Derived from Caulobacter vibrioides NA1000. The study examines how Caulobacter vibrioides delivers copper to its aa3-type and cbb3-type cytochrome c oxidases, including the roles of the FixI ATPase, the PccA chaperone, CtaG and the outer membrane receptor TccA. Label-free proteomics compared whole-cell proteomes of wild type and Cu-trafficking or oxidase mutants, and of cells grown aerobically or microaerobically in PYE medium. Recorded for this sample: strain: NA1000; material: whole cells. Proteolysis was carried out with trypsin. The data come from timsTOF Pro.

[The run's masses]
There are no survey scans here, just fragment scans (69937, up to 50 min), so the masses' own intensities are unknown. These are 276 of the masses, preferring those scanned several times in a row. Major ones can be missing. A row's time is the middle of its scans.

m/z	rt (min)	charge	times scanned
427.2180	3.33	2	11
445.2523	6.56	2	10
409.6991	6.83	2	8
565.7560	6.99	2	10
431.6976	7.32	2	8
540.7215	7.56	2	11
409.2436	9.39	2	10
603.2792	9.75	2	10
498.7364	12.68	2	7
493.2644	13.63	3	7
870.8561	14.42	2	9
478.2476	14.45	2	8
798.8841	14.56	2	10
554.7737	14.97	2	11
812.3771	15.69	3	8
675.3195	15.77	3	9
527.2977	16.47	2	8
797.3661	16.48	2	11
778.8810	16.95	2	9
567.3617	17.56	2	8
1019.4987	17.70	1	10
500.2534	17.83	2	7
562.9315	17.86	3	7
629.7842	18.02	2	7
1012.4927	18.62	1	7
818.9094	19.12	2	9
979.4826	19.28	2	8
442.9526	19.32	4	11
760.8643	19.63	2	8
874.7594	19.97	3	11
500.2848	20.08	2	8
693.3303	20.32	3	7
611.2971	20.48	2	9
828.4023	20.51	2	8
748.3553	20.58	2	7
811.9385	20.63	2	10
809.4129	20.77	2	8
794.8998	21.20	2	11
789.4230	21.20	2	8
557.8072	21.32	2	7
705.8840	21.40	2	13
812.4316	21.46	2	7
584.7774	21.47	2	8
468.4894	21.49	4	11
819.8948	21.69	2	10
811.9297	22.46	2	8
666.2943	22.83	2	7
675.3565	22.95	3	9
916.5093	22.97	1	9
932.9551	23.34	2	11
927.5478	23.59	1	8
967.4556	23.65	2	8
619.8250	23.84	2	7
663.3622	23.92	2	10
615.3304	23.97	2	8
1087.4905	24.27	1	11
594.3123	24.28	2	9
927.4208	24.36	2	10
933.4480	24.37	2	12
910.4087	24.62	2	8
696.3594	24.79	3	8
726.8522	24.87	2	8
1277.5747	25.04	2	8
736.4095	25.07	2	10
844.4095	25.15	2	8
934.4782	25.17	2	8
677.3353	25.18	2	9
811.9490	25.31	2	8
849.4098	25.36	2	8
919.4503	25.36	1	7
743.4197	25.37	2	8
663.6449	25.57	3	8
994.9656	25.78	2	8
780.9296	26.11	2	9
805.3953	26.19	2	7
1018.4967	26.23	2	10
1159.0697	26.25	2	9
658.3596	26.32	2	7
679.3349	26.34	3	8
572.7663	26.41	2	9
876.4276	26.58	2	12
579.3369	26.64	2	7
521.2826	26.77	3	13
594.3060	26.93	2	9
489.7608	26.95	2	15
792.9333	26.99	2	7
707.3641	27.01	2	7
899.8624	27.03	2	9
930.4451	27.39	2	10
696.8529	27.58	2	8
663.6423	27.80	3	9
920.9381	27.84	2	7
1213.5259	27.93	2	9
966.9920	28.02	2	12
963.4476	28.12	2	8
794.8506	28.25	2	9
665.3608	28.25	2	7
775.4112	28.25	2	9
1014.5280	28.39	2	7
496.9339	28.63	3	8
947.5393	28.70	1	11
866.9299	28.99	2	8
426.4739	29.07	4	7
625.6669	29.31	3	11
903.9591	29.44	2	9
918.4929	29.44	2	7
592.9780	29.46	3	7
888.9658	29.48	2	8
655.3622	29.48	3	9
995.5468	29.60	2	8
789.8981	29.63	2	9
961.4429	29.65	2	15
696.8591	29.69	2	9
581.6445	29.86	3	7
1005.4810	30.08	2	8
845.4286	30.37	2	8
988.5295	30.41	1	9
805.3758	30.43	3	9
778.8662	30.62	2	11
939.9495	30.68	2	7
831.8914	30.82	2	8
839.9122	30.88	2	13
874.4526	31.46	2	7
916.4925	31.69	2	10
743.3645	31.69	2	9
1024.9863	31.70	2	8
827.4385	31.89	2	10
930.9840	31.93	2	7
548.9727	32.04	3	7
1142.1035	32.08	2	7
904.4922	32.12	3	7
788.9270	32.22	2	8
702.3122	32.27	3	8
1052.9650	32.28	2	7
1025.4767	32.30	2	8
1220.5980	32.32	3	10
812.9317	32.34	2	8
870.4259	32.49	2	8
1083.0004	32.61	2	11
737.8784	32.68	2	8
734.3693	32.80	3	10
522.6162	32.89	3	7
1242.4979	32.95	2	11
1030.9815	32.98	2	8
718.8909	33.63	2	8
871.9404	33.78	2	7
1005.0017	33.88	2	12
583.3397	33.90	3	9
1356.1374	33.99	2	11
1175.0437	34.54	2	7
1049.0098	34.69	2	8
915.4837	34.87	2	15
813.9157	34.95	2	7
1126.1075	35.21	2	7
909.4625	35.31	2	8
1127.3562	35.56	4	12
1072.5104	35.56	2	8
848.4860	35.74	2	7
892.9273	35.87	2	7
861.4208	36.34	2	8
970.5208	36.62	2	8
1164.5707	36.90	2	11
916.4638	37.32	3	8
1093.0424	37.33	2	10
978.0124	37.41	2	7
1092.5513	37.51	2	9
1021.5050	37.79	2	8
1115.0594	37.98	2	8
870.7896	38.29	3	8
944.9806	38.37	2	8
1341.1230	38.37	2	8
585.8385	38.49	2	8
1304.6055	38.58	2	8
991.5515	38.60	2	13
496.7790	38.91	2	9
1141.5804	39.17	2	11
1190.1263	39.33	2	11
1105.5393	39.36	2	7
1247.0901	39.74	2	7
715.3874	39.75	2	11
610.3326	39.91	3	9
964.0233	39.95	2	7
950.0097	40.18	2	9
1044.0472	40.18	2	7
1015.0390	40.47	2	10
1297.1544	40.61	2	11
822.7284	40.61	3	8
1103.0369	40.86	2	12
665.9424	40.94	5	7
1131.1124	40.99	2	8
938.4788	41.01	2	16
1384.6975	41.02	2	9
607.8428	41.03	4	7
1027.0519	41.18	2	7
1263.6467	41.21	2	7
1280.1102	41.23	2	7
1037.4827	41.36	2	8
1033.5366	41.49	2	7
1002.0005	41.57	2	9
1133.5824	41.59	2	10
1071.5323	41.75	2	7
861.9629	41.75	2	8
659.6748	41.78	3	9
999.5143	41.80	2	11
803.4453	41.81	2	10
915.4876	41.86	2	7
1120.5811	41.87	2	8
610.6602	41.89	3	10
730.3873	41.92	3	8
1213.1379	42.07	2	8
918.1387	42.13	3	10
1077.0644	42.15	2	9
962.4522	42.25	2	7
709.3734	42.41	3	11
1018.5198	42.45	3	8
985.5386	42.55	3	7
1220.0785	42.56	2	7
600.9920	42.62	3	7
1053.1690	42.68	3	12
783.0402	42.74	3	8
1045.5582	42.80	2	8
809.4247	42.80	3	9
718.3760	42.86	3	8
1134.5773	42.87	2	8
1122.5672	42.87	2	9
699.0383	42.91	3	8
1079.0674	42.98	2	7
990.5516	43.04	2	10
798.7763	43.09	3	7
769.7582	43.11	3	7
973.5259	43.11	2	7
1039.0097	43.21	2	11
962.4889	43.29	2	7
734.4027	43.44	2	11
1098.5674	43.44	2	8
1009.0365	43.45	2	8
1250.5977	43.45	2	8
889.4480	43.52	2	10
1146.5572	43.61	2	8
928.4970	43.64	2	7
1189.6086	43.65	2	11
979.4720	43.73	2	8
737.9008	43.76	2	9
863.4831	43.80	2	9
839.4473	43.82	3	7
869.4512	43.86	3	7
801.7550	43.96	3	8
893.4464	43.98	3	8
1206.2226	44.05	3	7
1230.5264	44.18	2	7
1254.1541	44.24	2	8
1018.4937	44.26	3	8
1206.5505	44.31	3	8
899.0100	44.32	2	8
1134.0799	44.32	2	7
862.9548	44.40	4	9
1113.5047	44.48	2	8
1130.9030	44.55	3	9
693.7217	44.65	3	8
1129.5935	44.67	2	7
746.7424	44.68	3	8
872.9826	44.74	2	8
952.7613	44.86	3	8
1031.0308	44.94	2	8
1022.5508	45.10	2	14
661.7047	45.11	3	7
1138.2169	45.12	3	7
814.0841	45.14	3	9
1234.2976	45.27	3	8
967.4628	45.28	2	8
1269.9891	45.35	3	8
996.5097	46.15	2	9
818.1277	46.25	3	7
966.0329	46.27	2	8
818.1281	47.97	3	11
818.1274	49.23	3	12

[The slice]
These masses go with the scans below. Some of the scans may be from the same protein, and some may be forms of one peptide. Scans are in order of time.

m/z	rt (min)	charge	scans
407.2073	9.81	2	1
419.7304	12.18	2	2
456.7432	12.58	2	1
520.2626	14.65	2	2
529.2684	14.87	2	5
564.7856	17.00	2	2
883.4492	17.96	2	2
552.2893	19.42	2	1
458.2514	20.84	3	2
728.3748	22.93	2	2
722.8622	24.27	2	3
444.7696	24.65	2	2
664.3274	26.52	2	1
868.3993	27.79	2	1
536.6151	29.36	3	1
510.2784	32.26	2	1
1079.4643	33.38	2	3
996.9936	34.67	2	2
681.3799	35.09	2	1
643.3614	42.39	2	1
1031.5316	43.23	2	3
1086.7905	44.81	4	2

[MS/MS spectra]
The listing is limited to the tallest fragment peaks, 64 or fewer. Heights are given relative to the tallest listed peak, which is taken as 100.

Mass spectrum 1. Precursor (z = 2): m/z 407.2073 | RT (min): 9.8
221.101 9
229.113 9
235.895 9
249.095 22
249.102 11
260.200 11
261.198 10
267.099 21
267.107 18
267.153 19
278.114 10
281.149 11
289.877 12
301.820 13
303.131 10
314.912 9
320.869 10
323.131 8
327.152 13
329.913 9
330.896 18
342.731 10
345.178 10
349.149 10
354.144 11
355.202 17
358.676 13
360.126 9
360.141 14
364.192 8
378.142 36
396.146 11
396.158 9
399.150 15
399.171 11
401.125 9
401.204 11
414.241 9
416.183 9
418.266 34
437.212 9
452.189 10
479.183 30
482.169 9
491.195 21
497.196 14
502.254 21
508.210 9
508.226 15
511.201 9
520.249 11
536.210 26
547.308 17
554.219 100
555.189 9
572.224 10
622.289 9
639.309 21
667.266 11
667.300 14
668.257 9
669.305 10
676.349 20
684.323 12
Top hit: HEETGLK
Confidence: 0.98
Alternative assignments: none close
Protein: Exopolyphosphatase GppA (CCNA_01686, A0A0H3C8J7)
Ion assignments: 554.219 [b5], 378.142 [b3-H2O], 418.266 [y4], 479.183 [b4-H2O], 536.210 [b5-H2O], 249.095 [b2-H2O], 639.309 [a6], 676.349 [y6], 267.107 [b2], 547.308 [y5], 497.196 [b4], 360.141 [int. EET], 667.300 [b6], 249.102 [b4++], 260.200 [y2], 396.146 [b3], 401.204 [int. ETGL]

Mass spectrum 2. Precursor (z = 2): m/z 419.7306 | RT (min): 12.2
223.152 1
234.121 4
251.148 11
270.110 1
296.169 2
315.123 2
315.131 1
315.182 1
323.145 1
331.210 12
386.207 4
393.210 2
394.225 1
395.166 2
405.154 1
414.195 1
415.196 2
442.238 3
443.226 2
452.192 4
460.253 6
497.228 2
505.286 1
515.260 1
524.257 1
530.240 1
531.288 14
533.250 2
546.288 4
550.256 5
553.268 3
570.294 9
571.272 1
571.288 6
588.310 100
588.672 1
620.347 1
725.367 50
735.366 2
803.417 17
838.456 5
Top hit: LHGAEGVR
Confidence: 0.99
Alternative assignments: none close
Protein: Methylglutaconyl-CoA hydratase (CCNA_02251, A0A0H3CA75)
Ion assignments: 588.310 [y6], 725.367 [y7], 531.288 [y5], 331.210 [y3], 251.148 [b2], 570.294 [y6-H2O], 571.288 [y6-NH3], 460.253 [y4], 838.456 [prec], 442.238 [y4-H2O], 443.226 [y4-NH3], 395.166 [int. HGAE], 315.131 [int. GAEG], 223.152 [a2]

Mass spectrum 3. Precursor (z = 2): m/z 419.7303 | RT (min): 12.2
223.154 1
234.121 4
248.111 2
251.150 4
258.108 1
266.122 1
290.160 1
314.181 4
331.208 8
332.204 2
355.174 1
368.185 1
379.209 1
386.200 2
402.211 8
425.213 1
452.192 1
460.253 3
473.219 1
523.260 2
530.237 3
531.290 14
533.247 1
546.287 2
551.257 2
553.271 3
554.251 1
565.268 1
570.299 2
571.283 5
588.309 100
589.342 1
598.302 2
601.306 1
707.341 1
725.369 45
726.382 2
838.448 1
The same precursor as scan 2 and at about the same time. Recurring here: scan 2's b2, y3, y4, y5, y6 and y7.
Top hit: LHGAEGVR
Confidence: 0.99
Alternative assignments: none close
Protein: Methylglutaconyl-CoA hydratase (CCNA_02251, A0A0H3CA75)
Ion assignments: 588.309 [y6], 725.369 [y7], 531.290 [y5], 331.208 [y3], 571.283 [y6-NH3], 251.150 [b2], 314.181 [y3-NH3], 460.253 [y4], 570.299 [y6-H2O], 266.122 [int. HGA], 565.268 [b6], 258.108 [int. GAE], 838.448 [prec], 223.154 [a2], 290.160 [b3-H2O], 379.209 [b4]

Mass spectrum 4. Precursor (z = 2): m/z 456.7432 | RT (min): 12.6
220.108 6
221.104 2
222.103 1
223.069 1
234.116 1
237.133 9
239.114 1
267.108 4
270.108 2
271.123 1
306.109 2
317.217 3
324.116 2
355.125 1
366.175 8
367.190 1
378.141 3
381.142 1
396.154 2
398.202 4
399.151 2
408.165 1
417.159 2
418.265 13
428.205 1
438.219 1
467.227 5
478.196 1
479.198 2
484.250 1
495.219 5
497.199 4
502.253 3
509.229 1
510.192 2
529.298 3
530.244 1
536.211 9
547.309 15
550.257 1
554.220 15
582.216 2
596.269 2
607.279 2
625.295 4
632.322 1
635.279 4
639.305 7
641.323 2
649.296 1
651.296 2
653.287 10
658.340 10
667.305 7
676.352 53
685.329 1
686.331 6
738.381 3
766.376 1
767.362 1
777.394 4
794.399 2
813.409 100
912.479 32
Relative to scan 1, this peptide measures about 99.07 Da heavier. Shared peaks include that scan's y4, y5 and y6. Moved by the same mass: scan 1's b2 to 366.175 (b3 here), b3 to 495.219 (b4 here), b4 to 596.269 (b5 here), b5 to 653.287 (b6 here), b6 to 766.376 (b7 here).
Top hit: VHEETGLK
Confidence: 0.99
Alternative assignments: none close
Protein: Exopolyphosphatase GppA (CCNA_01686, A0A0H3C8J7)
Ion assignments: 813.409 [y7], 676.352 [y6], 912.479 [prec], 547.309 [y5], 418.265 [y4], 653.287 [b6], 658.340 [y6-H2O], 237.133 [b2], 366.175 [b3], 467.227 [a4], 495.219 [b4], 635.279 [b6-H2O], 497.199 [int. HEET], 398.202 [y7-H2O++], 625.295 [a6], 267.108 [int. HE], 529.298 [y5-H2O], 738.381 [a7], 317.217 [y3], 378.141 [int. HEE-H2O], 396.154 [int. HEE], 596.269 [b5], 417.159 [int. EETG], 766.376 [b7], 239.114 [int. HE-CO]

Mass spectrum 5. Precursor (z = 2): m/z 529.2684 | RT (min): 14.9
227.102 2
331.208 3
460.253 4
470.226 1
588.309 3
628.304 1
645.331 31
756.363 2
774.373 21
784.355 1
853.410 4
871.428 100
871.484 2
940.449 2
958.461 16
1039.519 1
Top hit: VSPEGQEGVR
Confidence: 0.99
Alternative assignments: none close
Protein: Methylglutaconyl-CoA hydratase (CCNA_02251, A0A0H3CA75)
Ion assignments: 871.428 [y8], 645.331 [y6], 774.373 [y7], 958.461 [y9], 853.410 [y8-H2O], 460.253 [y4], 588.309 [y5], 331.208 [y3], 756.363 [y7-H2O], 940.449 [y9-H2O], 227.102 [int. PE], 784.355 [b8], 628.304 [y6-NH3], 470.226 [b5]

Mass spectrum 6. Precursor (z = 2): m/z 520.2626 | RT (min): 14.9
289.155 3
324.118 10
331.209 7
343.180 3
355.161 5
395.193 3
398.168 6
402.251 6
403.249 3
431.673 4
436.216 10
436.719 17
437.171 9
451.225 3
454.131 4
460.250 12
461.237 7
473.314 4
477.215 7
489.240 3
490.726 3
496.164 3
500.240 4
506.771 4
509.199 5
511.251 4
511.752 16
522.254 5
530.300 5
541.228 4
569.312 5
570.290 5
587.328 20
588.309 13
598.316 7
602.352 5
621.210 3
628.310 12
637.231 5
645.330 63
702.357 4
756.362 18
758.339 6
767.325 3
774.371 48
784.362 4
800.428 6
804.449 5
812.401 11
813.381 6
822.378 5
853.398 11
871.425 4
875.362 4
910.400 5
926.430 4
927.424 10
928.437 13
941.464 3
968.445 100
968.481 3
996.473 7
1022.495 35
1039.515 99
Against scan 5, the neutral mass is about 18.01 Da lighter. The peaks in common include that scan's y3, y4, y5, y6, y7 and y8.
Top hit: VS(-h2o)PEGQEGVR
Confidence: 0.90
Alternative assignments: none close
Protein: Methylglutaconyl-CoA hydratase (CCNA_02251, A0A0H3CA75)
Ion assignments: 1039.515 [prec], 645.330 [y6], 774.371 [y7], 756.362 [y7-H2O], 511.752 [prec-NH3++], 588.309 [y5], 628.310 [y6-NH3], 460.250 [y4], 436.216 [y8++], 331.209 [y3], 871.425 [y8], 511.251 [prec-H2O++], 541.228 [int. PEGQE], 395.193 [b4]

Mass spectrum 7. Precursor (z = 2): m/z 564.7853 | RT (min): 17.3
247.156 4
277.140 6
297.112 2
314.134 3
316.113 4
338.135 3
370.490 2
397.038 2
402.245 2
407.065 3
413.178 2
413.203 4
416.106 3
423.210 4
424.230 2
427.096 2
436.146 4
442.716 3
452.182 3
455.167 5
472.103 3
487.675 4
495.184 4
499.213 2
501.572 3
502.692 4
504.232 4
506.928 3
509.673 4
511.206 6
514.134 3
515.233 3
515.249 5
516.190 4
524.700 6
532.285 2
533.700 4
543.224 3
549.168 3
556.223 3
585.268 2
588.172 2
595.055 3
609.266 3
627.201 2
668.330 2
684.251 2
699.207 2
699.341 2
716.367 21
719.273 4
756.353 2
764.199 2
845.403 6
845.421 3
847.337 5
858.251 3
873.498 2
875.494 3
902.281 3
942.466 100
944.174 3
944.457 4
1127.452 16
Compared with scan 5, this peptide measures about 71.03 Da heavier. Moved by the same mass: scan 5's y3 to 402.245 (y4 here), y6 to 716.367 (y7 here), y7 to 845.403 (y8 here), y8 to 942.466 (y9 here).
Top hit: VSPEGQEGVRA
Confidence: 0.99
Alternative assignments: none close
Protein: Methylglutaconyl-CoA hydratase (CCNA_02251, A0A0H3CA75)
Ion assignments: 942.466 [y9], 716.367 [y7], 845.403 [y8], 515.249 [y10++], 413.203 [b4], 423.210 [y8++], 314.134 [int. SPE], 402.245 [y4], 699.341 [y7-NH3]

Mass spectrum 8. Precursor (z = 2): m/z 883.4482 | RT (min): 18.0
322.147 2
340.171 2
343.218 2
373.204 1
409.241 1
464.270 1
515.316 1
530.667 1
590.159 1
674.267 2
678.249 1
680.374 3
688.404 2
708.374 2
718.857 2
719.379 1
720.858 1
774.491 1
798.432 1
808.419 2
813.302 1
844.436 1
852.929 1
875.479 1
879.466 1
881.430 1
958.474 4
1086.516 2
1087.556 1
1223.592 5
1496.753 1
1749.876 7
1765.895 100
Top hit: GTAVTLHQNGQNTTAPR
Confidence: 0.90
Alternative assignments: none close
Protein: Beta-lactamase family protein (CCNA_03603, A0A0H3CDJ1)
Ion assignments: 1765.895 [prec], 1223.592 [y11], 958.474 [y9], 680.374 [b7], 808.419 [b8], 1086.516 [y10], 844.436 [y8]

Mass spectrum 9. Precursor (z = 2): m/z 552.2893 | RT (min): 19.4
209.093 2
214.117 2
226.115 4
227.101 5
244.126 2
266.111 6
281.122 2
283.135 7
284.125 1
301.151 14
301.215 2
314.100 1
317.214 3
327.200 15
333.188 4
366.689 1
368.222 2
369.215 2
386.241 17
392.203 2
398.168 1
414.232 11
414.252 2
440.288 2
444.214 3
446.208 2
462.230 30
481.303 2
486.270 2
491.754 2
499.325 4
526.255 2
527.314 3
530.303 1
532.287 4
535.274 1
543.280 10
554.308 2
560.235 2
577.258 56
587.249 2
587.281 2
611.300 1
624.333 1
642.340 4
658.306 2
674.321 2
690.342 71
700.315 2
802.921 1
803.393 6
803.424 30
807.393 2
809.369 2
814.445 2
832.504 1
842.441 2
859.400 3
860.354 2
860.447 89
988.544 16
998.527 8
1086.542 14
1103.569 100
Top hit: DKGLIDESAR
Confidence: 0.99
Alternative assignments: none close
Protein: Methylglutaconyl-CoA hydratase (CCNA_02251, A0A0H3CA75)
Ion assignments: 1103.569 [prec], 860.447 [y8], 690.342 [y6], 577.258 [y5], 803.424 [y7], 462.230 [y4], 386.241 [a4], 988.544 [y9], 301.151 [b3], 414.232 [b4], 543.280 [prec-H2O++], 283.135 [b3-H2O], 227.101 [b2-NH3], 226.115 [b2-H2O], 499.325 [a5], 642.340 [b6], 333.188 [y3], 444.214 [y4-H2O], 527.314 [b5], 842.441 [y8-H2O], 244.126 [b2], 560.235 [y5-NH3], 624.333 [b6-H2O], 284.125 [b3-NH3]

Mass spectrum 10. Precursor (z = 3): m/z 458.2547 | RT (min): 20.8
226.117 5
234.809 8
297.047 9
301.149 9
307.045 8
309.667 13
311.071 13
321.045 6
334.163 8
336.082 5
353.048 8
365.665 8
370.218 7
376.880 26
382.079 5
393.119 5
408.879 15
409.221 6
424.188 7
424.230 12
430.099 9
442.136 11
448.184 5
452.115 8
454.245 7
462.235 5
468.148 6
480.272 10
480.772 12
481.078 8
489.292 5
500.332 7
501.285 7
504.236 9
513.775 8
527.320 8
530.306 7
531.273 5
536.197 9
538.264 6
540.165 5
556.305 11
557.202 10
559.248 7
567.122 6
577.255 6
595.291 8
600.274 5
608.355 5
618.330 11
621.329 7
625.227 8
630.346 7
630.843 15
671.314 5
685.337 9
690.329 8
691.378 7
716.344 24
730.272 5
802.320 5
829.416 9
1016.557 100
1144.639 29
Top hit: LDKGLIDESARR
Confidence: 0.99
Alternative assignments: none close
Protein: Methylglutaconyl-CoA hydratase (CCNA_02251, A0A0H3CA75)
Ion assignments: 1016.557 [y9], 1144.639 [y10], 716.344 [y6-NH3], 309.667 [y5++], 618.330 [y5], 480.272 [y8++], 301.149 [int. DKG], 829.416 [y7-NH3], 527.320 [b5], 621.329 [y11-H2O++], 630.346 [y11++], 489.292 [y4]

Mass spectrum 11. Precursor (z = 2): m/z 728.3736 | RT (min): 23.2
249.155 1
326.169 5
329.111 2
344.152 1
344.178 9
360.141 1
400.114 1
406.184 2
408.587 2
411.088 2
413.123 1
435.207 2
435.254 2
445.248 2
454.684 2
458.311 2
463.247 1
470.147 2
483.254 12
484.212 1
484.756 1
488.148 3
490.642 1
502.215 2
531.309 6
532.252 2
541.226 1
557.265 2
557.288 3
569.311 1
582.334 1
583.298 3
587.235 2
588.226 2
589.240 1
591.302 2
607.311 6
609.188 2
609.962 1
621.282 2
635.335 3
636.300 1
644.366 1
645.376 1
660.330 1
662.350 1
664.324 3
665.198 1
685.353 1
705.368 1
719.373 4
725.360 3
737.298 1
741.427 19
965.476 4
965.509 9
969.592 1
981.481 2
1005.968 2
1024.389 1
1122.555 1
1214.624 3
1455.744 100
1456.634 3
Top hit: IETFPHAEPMRK
Confidence: 0.90
Alternative assignments: none close
Protein: Exopolyphosphatase GppA (CCNA_01686, A0A0H3C8J7)
Ion assignments: 1455.744 [prec], 483.254 [y8++], 965.509 [y8], 344.178 [b3], 531.309 [y4], 607.311 [y10++], 326.169 [b3-H2O], 719.373 [prec-H2O++], 725.360 [b6], 532.252 [int. PHAEP]

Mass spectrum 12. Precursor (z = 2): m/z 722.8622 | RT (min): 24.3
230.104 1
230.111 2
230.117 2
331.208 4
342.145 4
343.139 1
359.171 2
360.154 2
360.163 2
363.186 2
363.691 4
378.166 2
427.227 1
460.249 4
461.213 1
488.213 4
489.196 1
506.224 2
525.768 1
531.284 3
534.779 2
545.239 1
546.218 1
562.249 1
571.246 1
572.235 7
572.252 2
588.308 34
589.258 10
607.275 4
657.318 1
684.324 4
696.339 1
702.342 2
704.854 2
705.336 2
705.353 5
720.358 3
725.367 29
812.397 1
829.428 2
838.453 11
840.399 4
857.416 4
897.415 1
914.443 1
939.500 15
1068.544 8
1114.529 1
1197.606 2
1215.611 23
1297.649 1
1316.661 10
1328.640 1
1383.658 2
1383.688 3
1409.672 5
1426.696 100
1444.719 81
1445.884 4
Compared with scan 2, the neutral mass is about 606.26 Da heavier. The peaks in common include scan 2's y3, y4, y5, y6 and y7. Moved by the same mass: scan 2's b2 to 857.416 (b7 here).
Top hit: QTFETLHGAEGVR
Confidence: 0.99
Alternative assignments: none close
Protein: Methylglutaconyl-CoA hydratase (CCNA_02251, A0A0H3CA75)
Ion assignments: 1444.719 [prec], 588.308 [y6], 725.367 [y7], 1215.611 [y11], 939.500 [y9], 838.453 [y8], 1316.661 [y12], 589.258 [b5-H2O], 1068.544 [y10], 460.249 [y4], 840.399 [b7-NH3], 857.416 [b7], 488.213 [b4-H2O], 331.208 [y3], 607.275 [b5], 531.284 [y5], 720.358 [b6], 378.166 [int. TFE], 506.224 [b4], 702.342 [b6-H2O], 360.154 [b3-NH3], 534.779 [y10++], 1197.606 [y11-H2O], 363.186 [y7++], 359.171 [b3-H2O], 230.111 [b2], 525.768 [y10-H2O++], 489.196 [b4-NH3], 914.443 [b8], 897.415 [b8-NH3], 1114.529 [b10]

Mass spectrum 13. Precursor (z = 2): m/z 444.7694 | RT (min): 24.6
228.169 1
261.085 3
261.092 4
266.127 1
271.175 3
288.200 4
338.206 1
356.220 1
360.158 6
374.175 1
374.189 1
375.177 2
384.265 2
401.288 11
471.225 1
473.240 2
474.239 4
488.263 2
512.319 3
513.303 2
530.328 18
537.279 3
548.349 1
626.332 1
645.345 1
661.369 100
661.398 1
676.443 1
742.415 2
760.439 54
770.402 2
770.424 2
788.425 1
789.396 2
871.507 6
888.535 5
Top hit: KVMEILR
Confidence: 0.99
Alternative assignments: none close
Protein: Phosphonates import ATP-binding protein PhnC (phnC, Q9AB70)
Ion assignments: 661.369 [y5], 760.439 [y6], 530.328 [y4], 401.288 [y3], 360.158 [int. VME], 888.535 [prec], 261.092 [int. ME], 288.200 [y2], 271.175 [y2-NH3], 512.319 [y4-H2O], 742.415 [y6-H2O], 513.303 [y4-NH3], 384.265 [y3-NH3], 473.240 [int. VMEI], 488.263 [b4], 356.220 [int. EIL], 374.175 [int. MEI], 228.169 [b2], 471.225 [b4-NH3], 338.206 [int. EIL-H2O]

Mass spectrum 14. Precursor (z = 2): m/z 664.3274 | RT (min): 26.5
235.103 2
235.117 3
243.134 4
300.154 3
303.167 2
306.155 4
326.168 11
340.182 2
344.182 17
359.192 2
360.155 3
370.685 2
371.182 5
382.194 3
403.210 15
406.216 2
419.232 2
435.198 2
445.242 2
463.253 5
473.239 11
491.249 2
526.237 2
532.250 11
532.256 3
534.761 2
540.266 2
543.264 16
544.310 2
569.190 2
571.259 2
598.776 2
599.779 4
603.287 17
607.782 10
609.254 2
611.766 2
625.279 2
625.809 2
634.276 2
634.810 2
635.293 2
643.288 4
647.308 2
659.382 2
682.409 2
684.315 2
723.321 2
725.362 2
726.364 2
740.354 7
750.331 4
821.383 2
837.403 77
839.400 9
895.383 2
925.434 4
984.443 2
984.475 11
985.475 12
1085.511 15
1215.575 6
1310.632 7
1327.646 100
Against scan 11, this peptide measures about 128.09 Da lighter. Shared peaks include scan 11's b3 and b6. Moved by the same mass, divided by the ion's charge: scan 11's y4 to 403.210 (y3 here), y8 to 837.403 (y7 here), y10++ to 543.264 (y9++ here).
Top hit: IETFPHAEPMR
Confidence: 0.99
Alternative assignments: none close
Protein: Exopolyphosphatase GppA (CCNA_01686, A0A0H3C8J7)
Ion assignments: 1327.646 [prec], 837.403 [y7], 344.182 [b3], 603.287 [y5], 543.264 [y9++], 1085.511 [y9], 403.210 [y3], 985.475 [y8 M+1], 984.475 [y8], 326.168 [b3-H2O], 532.250 [int. PHAEP], 473.239 [b4-H2O], 607.782 [y10++], 740.354 [y6], 463.253 [a4], 243.134 [b2], 306.155 [y2], 925.434 [b8], 532.256 [y4], 235.117 [int. PH], 370.685 [y6++], 435.198 [int. PHAE], 725.362 [b6], 491.249 [b4], 598.776 [y10-H2O++], 723.321 [y6-NH3]

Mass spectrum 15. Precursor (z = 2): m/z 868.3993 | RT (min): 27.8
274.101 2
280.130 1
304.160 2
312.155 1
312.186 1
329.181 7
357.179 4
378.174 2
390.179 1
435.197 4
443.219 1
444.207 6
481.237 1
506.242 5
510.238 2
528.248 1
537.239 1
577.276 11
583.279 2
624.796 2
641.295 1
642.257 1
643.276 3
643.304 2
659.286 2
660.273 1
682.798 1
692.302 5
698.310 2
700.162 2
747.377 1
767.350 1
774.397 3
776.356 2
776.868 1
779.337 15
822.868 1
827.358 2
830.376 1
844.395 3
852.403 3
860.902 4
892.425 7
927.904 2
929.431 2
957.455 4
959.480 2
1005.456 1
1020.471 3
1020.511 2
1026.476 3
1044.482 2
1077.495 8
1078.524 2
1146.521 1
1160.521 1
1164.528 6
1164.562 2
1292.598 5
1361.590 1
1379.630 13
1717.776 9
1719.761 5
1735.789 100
Top hit: GEGLSQSGQLSDAAMER
Confidence: 0.99
Alternative assignments: none close
Protein: Exopolyphosphatase GppA (CCNA_01686, A0A0H3C8J7)
Ion assignments: 1735.789 [prec], 779.337 [y7], 1379.630 [y13], 577.276 [y5], 1077.495 [y10], 892.425 [y8], 329.181 [a4], 1164.528 [y11], 444.207 [b5], 1292.598 [y12], 692.302 [y6], 506.242 [y4], 957.455 [b10], 435.197 [y3], 357.179 [b4], 1020.471 [y9], 1026.476 [b11-H2O], 844.395 [b9], 827.358 [b9-NH3], 304.160 [y2], 1044.482 [b11], 274.101 [int. SDA], 698.310 [b8-H2O], 1361.590 [y13-H2O], 1146.521 [y11-H2O], 641.295 [b7-H2O]

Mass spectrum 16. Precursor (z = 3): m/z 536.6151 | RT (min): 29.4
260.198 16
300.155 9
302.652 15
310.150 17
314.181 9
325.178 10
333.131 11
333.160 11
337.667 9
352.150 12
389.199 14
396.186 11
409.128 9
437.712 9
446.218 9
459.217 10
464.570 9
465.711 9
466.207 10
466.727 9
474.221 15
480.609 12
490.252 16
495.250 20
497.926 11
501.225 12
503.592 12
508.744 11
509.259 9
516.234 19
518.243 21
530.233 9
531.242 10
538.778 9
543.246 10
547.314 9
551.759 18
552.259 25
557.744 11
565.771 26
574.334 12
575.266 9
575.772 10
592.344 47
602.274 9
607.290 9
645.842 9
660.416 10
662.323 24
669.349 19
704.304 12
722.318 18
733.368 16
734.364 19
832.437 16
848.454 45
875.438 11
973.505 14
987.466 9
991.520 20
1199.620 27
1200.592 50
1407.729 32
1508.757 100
Top hit: VTAHAHGGDGINAFLK
Confidence: 0.99
Alternative assignments: none close
Protein: Imidazolonepropionase-related amidohydrolase (CCNA_00302, A0A0H3C5L3)
Ion assignments: 1508.757 [y15], 592.344 [y5], 1407.729 [y14], 1199.620 [y12], 565.771 [b12++], 991.520 [y10], 310.150 [int. TAH], 260.198 [y2], 973.505 [y10-H2O], 503.592 [y15+++], 508.744 [b11++], 300.155 [b6-H2O++], 337.667 [b7++]

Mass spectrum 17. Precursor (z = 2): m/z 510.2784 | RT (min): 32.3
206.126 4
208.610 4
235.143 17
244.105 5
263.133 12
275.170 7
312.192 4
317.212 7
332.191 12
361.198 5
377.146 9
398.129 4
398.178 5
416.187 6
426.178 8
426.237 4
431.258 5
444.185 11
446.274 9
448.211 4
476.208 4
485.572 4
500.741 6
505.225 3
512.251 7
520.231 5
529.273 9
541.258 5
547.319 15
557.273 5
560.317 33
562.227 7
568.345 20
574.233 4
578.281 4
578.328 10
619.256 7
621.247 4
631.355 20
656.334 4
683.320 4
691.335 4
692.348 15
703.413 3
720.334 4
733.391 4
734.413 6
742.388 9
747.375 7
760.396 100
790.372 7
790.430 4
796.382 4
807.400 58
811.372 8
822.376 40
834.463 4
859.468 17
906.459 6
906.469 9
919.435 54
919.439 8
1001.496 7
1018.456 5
Top hit: LVNDFVGQK
Confidence: 0.99
Alternative assignments: none close
Protein: Methylglutaconyl-CoA hydratase (CCNA_02251, A0A0H3CA75)
Ion assignments: 807.400 [y7], 332.191 [y3], 578.328 [y5], 906.469 [y8], 790.372 [y7-NH3], 275.170 [y2], 431.258 [y4]

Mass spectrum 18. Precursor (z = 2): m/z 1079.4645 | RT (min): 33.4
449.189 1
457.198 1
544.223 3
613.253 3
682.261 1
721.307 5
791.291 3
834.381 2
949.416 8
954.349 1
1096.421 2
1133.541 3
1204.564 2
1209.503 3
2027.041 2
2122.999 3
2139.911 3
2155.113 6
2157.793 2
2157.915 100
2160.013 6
Top hit: SPEETSC(cam)YAALDLGTNNC(cam)R
Confidence: 0.99
Alternative assignments: none close
Protein: Exopolyphosphatase GppA (CCNA_01686, A0A0H3C8J7)
Ion assignments: 2157.915 [prec], 949.416 [y8], 721.307 [y6], 791.291 [b7], 613.253 [b6-H2O], 1133.541 [y10], 544.223 [b5], 1209.503 [b11], 1096.421 [b10], 1204.564 [y11], 834.381 [y7], 449.189 [y3], 954.349 [b8]

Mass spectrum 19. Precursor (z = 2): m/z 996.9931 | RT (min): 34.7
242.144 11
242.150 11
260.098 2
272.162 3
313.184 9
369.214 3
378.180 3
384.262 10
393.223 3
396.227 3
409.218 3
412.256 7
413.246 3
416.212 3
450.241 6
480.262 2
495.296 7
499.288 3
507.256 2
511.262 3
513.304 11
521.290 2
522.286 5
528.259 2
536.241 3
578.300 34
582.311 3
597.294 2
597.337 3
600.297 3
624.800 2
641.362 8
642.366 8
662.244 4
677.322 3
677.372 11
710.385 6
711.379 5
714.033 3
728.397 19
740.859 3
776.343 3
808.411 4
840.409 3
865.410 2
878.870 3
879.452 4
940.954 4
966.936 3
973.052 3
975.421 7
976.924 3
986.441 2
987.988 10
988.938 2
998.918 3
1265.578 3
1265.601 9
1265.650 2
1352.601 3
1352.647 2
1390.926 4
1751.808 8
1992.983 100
Top hit: LQAVTQSPSDSAMVGAGFAR
Confidence: 0.99
Alternative assignments: none close
Protein: Imidazolonepropionase-related amidohydrolase (CCNA_00302, A0A0H3C5L3)
Ion assignments: 1992.983 [prec], 578.300 [y6], 728.397 [b7], 242.150 [b2], 677.372 [y7], 513.304 [b5], 987.988 [prec-H2O++], 384.262 [a4], 1265.601 [y13], 313.184 [b3], 641.362 [b6], 1751.808 [y18], 412.256 [b4], 495.296 [b5-H2O], 450.241 [y4], 710.385 [b7-H2O], 711.379 [b7-NH3], 879.452 [y9], 808.411 [y8], 393.223 [y3], 272.162 [int. AVT], 740.859 [y15++], 416.212 [int. VTQS], 521.290 [y5], 1352.647 [y14], 624.800 [y13-NH3++]

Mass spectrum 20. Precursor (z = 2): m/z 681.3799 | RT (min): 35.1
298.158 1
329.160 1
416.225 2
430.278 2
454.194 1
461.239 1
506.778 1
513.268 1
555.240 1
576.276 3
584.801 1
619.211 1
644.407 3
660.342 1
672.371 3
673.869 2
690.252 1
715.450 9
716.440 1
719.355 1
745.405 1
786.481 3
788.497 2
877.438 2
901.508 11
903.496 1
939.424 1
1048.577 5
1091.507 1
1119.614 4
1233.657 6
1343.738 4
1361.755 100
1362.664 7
Top hit: KNAFDAATIAALR
Confidence: 0.99
Alternative assignments: none close
Protein: Methylglutaconyl-CoA hydratase (CCNA_02251, A0A0H3CA75)
Ion assignments: 1361.755 [prec], 901.508 [y9], 715.450 [y7], 1233.657 [y12], 1048.577 [y10], 1119.614 [y11], 786.481 [y8], 644.407 [y6], 672.371 [prec-H2O++], 576.276 [b5], 430.278 [y4]

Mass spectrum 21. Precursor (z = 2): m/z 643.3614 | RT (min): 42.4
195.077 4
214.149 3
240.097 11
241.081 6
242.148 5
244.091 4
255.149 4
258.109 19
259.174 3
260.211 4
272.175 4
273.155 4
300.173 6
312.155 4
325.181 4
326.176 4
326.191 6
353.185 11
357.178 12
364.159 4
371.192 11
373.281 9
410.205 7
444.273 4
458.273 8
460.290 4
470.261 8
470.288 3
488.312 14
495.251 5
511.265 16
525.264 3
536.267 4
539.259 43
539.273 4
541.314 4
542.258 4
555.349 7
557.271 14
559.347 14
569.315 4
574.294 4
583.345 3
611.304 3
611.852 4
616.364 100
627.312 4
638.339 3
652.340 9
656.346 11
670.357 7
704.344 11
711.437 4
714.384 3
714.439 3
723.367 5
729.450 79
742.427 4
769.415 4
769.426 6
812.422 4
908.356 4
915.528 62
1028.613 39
Top hit: EQIWLGADLIK
Confidence: 0.99
Alternative assignments: none close
Protein: Imidazolonepropionase-related amidohydrolase (CCNA_00302, A0A0H3C5L3)
Ion assignments: 616.364 [y6], 729.450 [y7], 915.528 [y8], 539.259 [b4-H2O], 1028.613 [y9], 258.109 [b2], 559.347 [y5], 557.271 [b4], 488.312 [y4], 357.178 [int. LGAD], 353.185 [b3-H2O], 371.192 [b3], 240.097 [b2-H2O], 373.281 [y3], 652.340 [b5-H2O], 458.273 [y8++], 670.357 [b5], 300.173 [y6-NH3++], 241.081 [b2-NH3], 242.148 [int. QI], 711.437 [y7-H2O], 541.314 [int. QIWL], 244.091 [int. GAD]

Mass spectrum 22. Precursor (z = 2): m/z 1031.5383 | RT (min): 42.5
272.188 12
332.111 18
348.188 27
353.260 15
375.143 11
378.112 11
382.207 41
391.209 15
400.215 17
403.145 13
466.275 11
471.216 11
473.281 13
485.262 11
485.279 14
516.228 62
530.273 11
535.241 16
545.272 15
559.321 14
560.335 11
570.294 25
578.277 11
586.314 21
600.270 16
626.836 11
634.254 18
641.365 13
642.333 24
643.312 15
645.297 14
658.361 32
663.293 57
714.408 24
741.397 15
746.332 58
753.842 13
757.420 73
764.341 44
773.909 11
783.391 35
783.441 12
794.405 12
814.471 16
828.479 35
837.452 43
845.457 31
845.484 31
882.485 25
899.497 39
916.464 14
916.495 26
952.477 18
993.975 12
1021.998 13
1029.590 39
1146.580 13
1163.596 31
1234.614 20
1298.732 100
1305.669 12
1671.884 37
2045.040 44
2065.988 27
Top hit: ADSEIFTPTAIAPQFVQAR
Confidence: 0.90
Alternative assignments: none close
Protein: 2-keto-4-pentenoate hydratase family protein (CCNA_01577, A0A0H3C8F6)
Ion assignments: 1298.732 [y12], 516.228 [b5], 746.332 [b7-H2O], 663.293 [b6], 764.341 [b7], 1029.590 [y9], 845.457 [y7], 916.495 [y8], 403.145 [b4], 473.281 [y4], 773.909 [y14++]

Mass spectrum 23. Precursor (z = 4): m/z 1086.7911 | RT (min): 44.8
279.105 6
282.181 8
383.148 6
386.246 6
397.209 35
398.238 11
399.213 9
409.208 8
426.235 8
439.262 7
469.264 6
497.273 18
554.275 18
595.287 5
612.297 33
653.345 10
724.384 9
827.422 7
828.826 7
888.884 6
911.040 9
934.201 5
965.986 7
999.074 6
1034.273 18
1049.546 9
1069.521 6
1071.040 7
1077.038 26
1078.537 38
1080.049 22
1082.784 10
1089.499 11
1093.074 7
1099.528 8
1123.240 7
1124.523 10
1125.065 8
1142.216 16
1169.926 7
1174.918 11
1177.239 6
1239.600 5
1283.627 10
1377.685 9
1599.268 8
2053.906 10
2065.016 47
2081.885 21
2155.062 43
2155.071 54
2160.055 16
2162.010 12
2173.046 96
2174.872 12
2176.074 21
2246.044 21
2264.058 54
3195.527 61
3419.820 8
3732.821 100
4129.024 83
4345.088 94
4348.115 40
Top hit: TNPIADPIVEVPDTDAM(ox)SPLVHMDSTPEGAVTVWINRPDK
Confidence: 0.50
Alternative assignments: TNPIADPIVEVPDTDAMSPLVHM(ox)DSTPEGAVTVWINRPDK, 0.10
Protein: Methylglutaconyl-CoA hydratase (CCNA_02251, A0A0H3CA75), if the peptide is right
Ion assignments, taking the likeliest candidate: 3732.821 [y34], 4129.024 [y38], 3195.527 [y29], 2065.016 [y38++], 397.209 [int. PIAD], 612.297 [b6], 1077.038 [y19++], 497.273 [b5], 398.238 [a4], 1174.918 [y32+++], 426.235 [b4], 282.181 [int. PIA], 409.208 [b4-NH3]

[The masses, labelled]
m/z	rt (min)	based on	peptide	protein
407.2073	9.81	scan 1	HEETGLK	Exopolyphosphatase GppA (A0A0H3C8J7)
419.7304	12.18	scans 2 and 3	LHGAEGVR	Methylglutaconyl-CoA hydratase (A0A0H3CA75)
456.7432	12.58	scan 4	VHEETGLK	Exopolyphosphatase GppA (A0A0H3C8J7)
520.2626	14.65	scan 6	VS(-h2o)PEGQEGVR	Methylglutaconyl-CoA hydratase (A0A0H3CA75)
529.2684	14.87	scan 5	VSPEGQEGVR	Methylglutaconyl-CoA hydratase (A0A0H3CA75)
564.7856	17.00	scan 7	VSPEGQEGVRA	Methylglutaconyl-CoA hydratase (A0A0H3CA75)
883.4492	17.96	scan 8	GTAVTLHQNGQNTTAPR	Beta-lactamase family protein (A0A0H3CDJ1)
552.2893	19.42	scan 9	DKGLIDESAR	Methylglutaconyl-CoA hydratase (A0A0H3CA75)
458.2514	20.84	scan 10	LDKGLIDESARR	Methylglutaconyl-CoA hydratase (A0A0H3CA75)
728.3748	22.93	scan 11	IETFPHAEPMRK	Exopolyphosphatase GppA (A0A0H3C8J7)
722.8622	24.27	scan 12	QTFETLHGAEGVR	Methylglutaconyl-CoA hydratase (A0A0H3CA75)
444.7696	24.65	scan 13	KVMEILR	phnC
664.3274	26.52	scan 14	IETFPHAEPMR	Exopolyphosphatase GppA (A0A0H3C8J7)
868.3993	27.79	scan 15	GEGLSQSGQLSDAAMER	Exopolyphosphatase GppA (A0A0H3C8J7)
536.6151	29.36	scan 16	VTAHAHGGDGINAFLK	Imidazolonepropionase-related amidohydrolase (A0A0H3C5L3)
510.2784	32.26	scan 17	LVNDFVGQK	Methylglutaconyl-CoA hydratase (A0A0H3CA75)
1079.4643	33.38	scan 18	SPEETSC(cam)YAALDLGTNNC(cam)R	Exopolyphosphatase GppA (A0A0H3C8J7)
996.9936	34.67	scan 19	LQAVTQSPSDSAMVGAGFAR	Imidazolonepropionase-related amidohydrolase (A0A0H3C5L3)
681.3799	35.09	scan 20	KNAFDAATIAALR	Methylglutaconyl-CoA hydratase (A0A0H3CA75)
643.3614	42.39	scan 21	EQIWLGADLIK	Imidazolonepropionase-related amidohydrolase (A0A0H3C5L3)
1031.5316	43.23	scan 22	ADSEIFTPTAIAPQFVQAR	2-keto-4-pentenoate hydratase family protein (A0A0H3C8F6)
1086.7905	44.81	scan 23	TNPIADPIVEVPDTDAM(ox)SPLVHMDSTPEGAVTVWINRPDK (uncertain)	Methylglutaconyl-CoA hydratase (A0A0H3CA75), if the peptide is right

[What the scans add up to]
- Scans 1, 4, 11, 14, 15 and 18: 6 peptides of Exopolyphosphatase GppA (CCNA_01686, A0A0H3C8J7). These scans cover residues 18-36, 60-76, 117-124 and 227-238 of its 368 residues.
- Scans 2, 3, 5, 6, 7, 9, 10, 12, 17 and 20: 8 peptides of Methylglutaconyl-CoA hydratase (CCNA_02251, A0A0H3CA75). These scans cover residues 42-67, 232-252 and 258-268 of its 279 residues. Scan 23 may belong here too.
- Scans 16, 19 and 21: 3 peptides of Imidazolonepropionase-related amidohydrolase (CCNA_00302, A0A0H3C5L3). These scans cover residues 100-119, 201-211 and 249-264 of its 429 residues.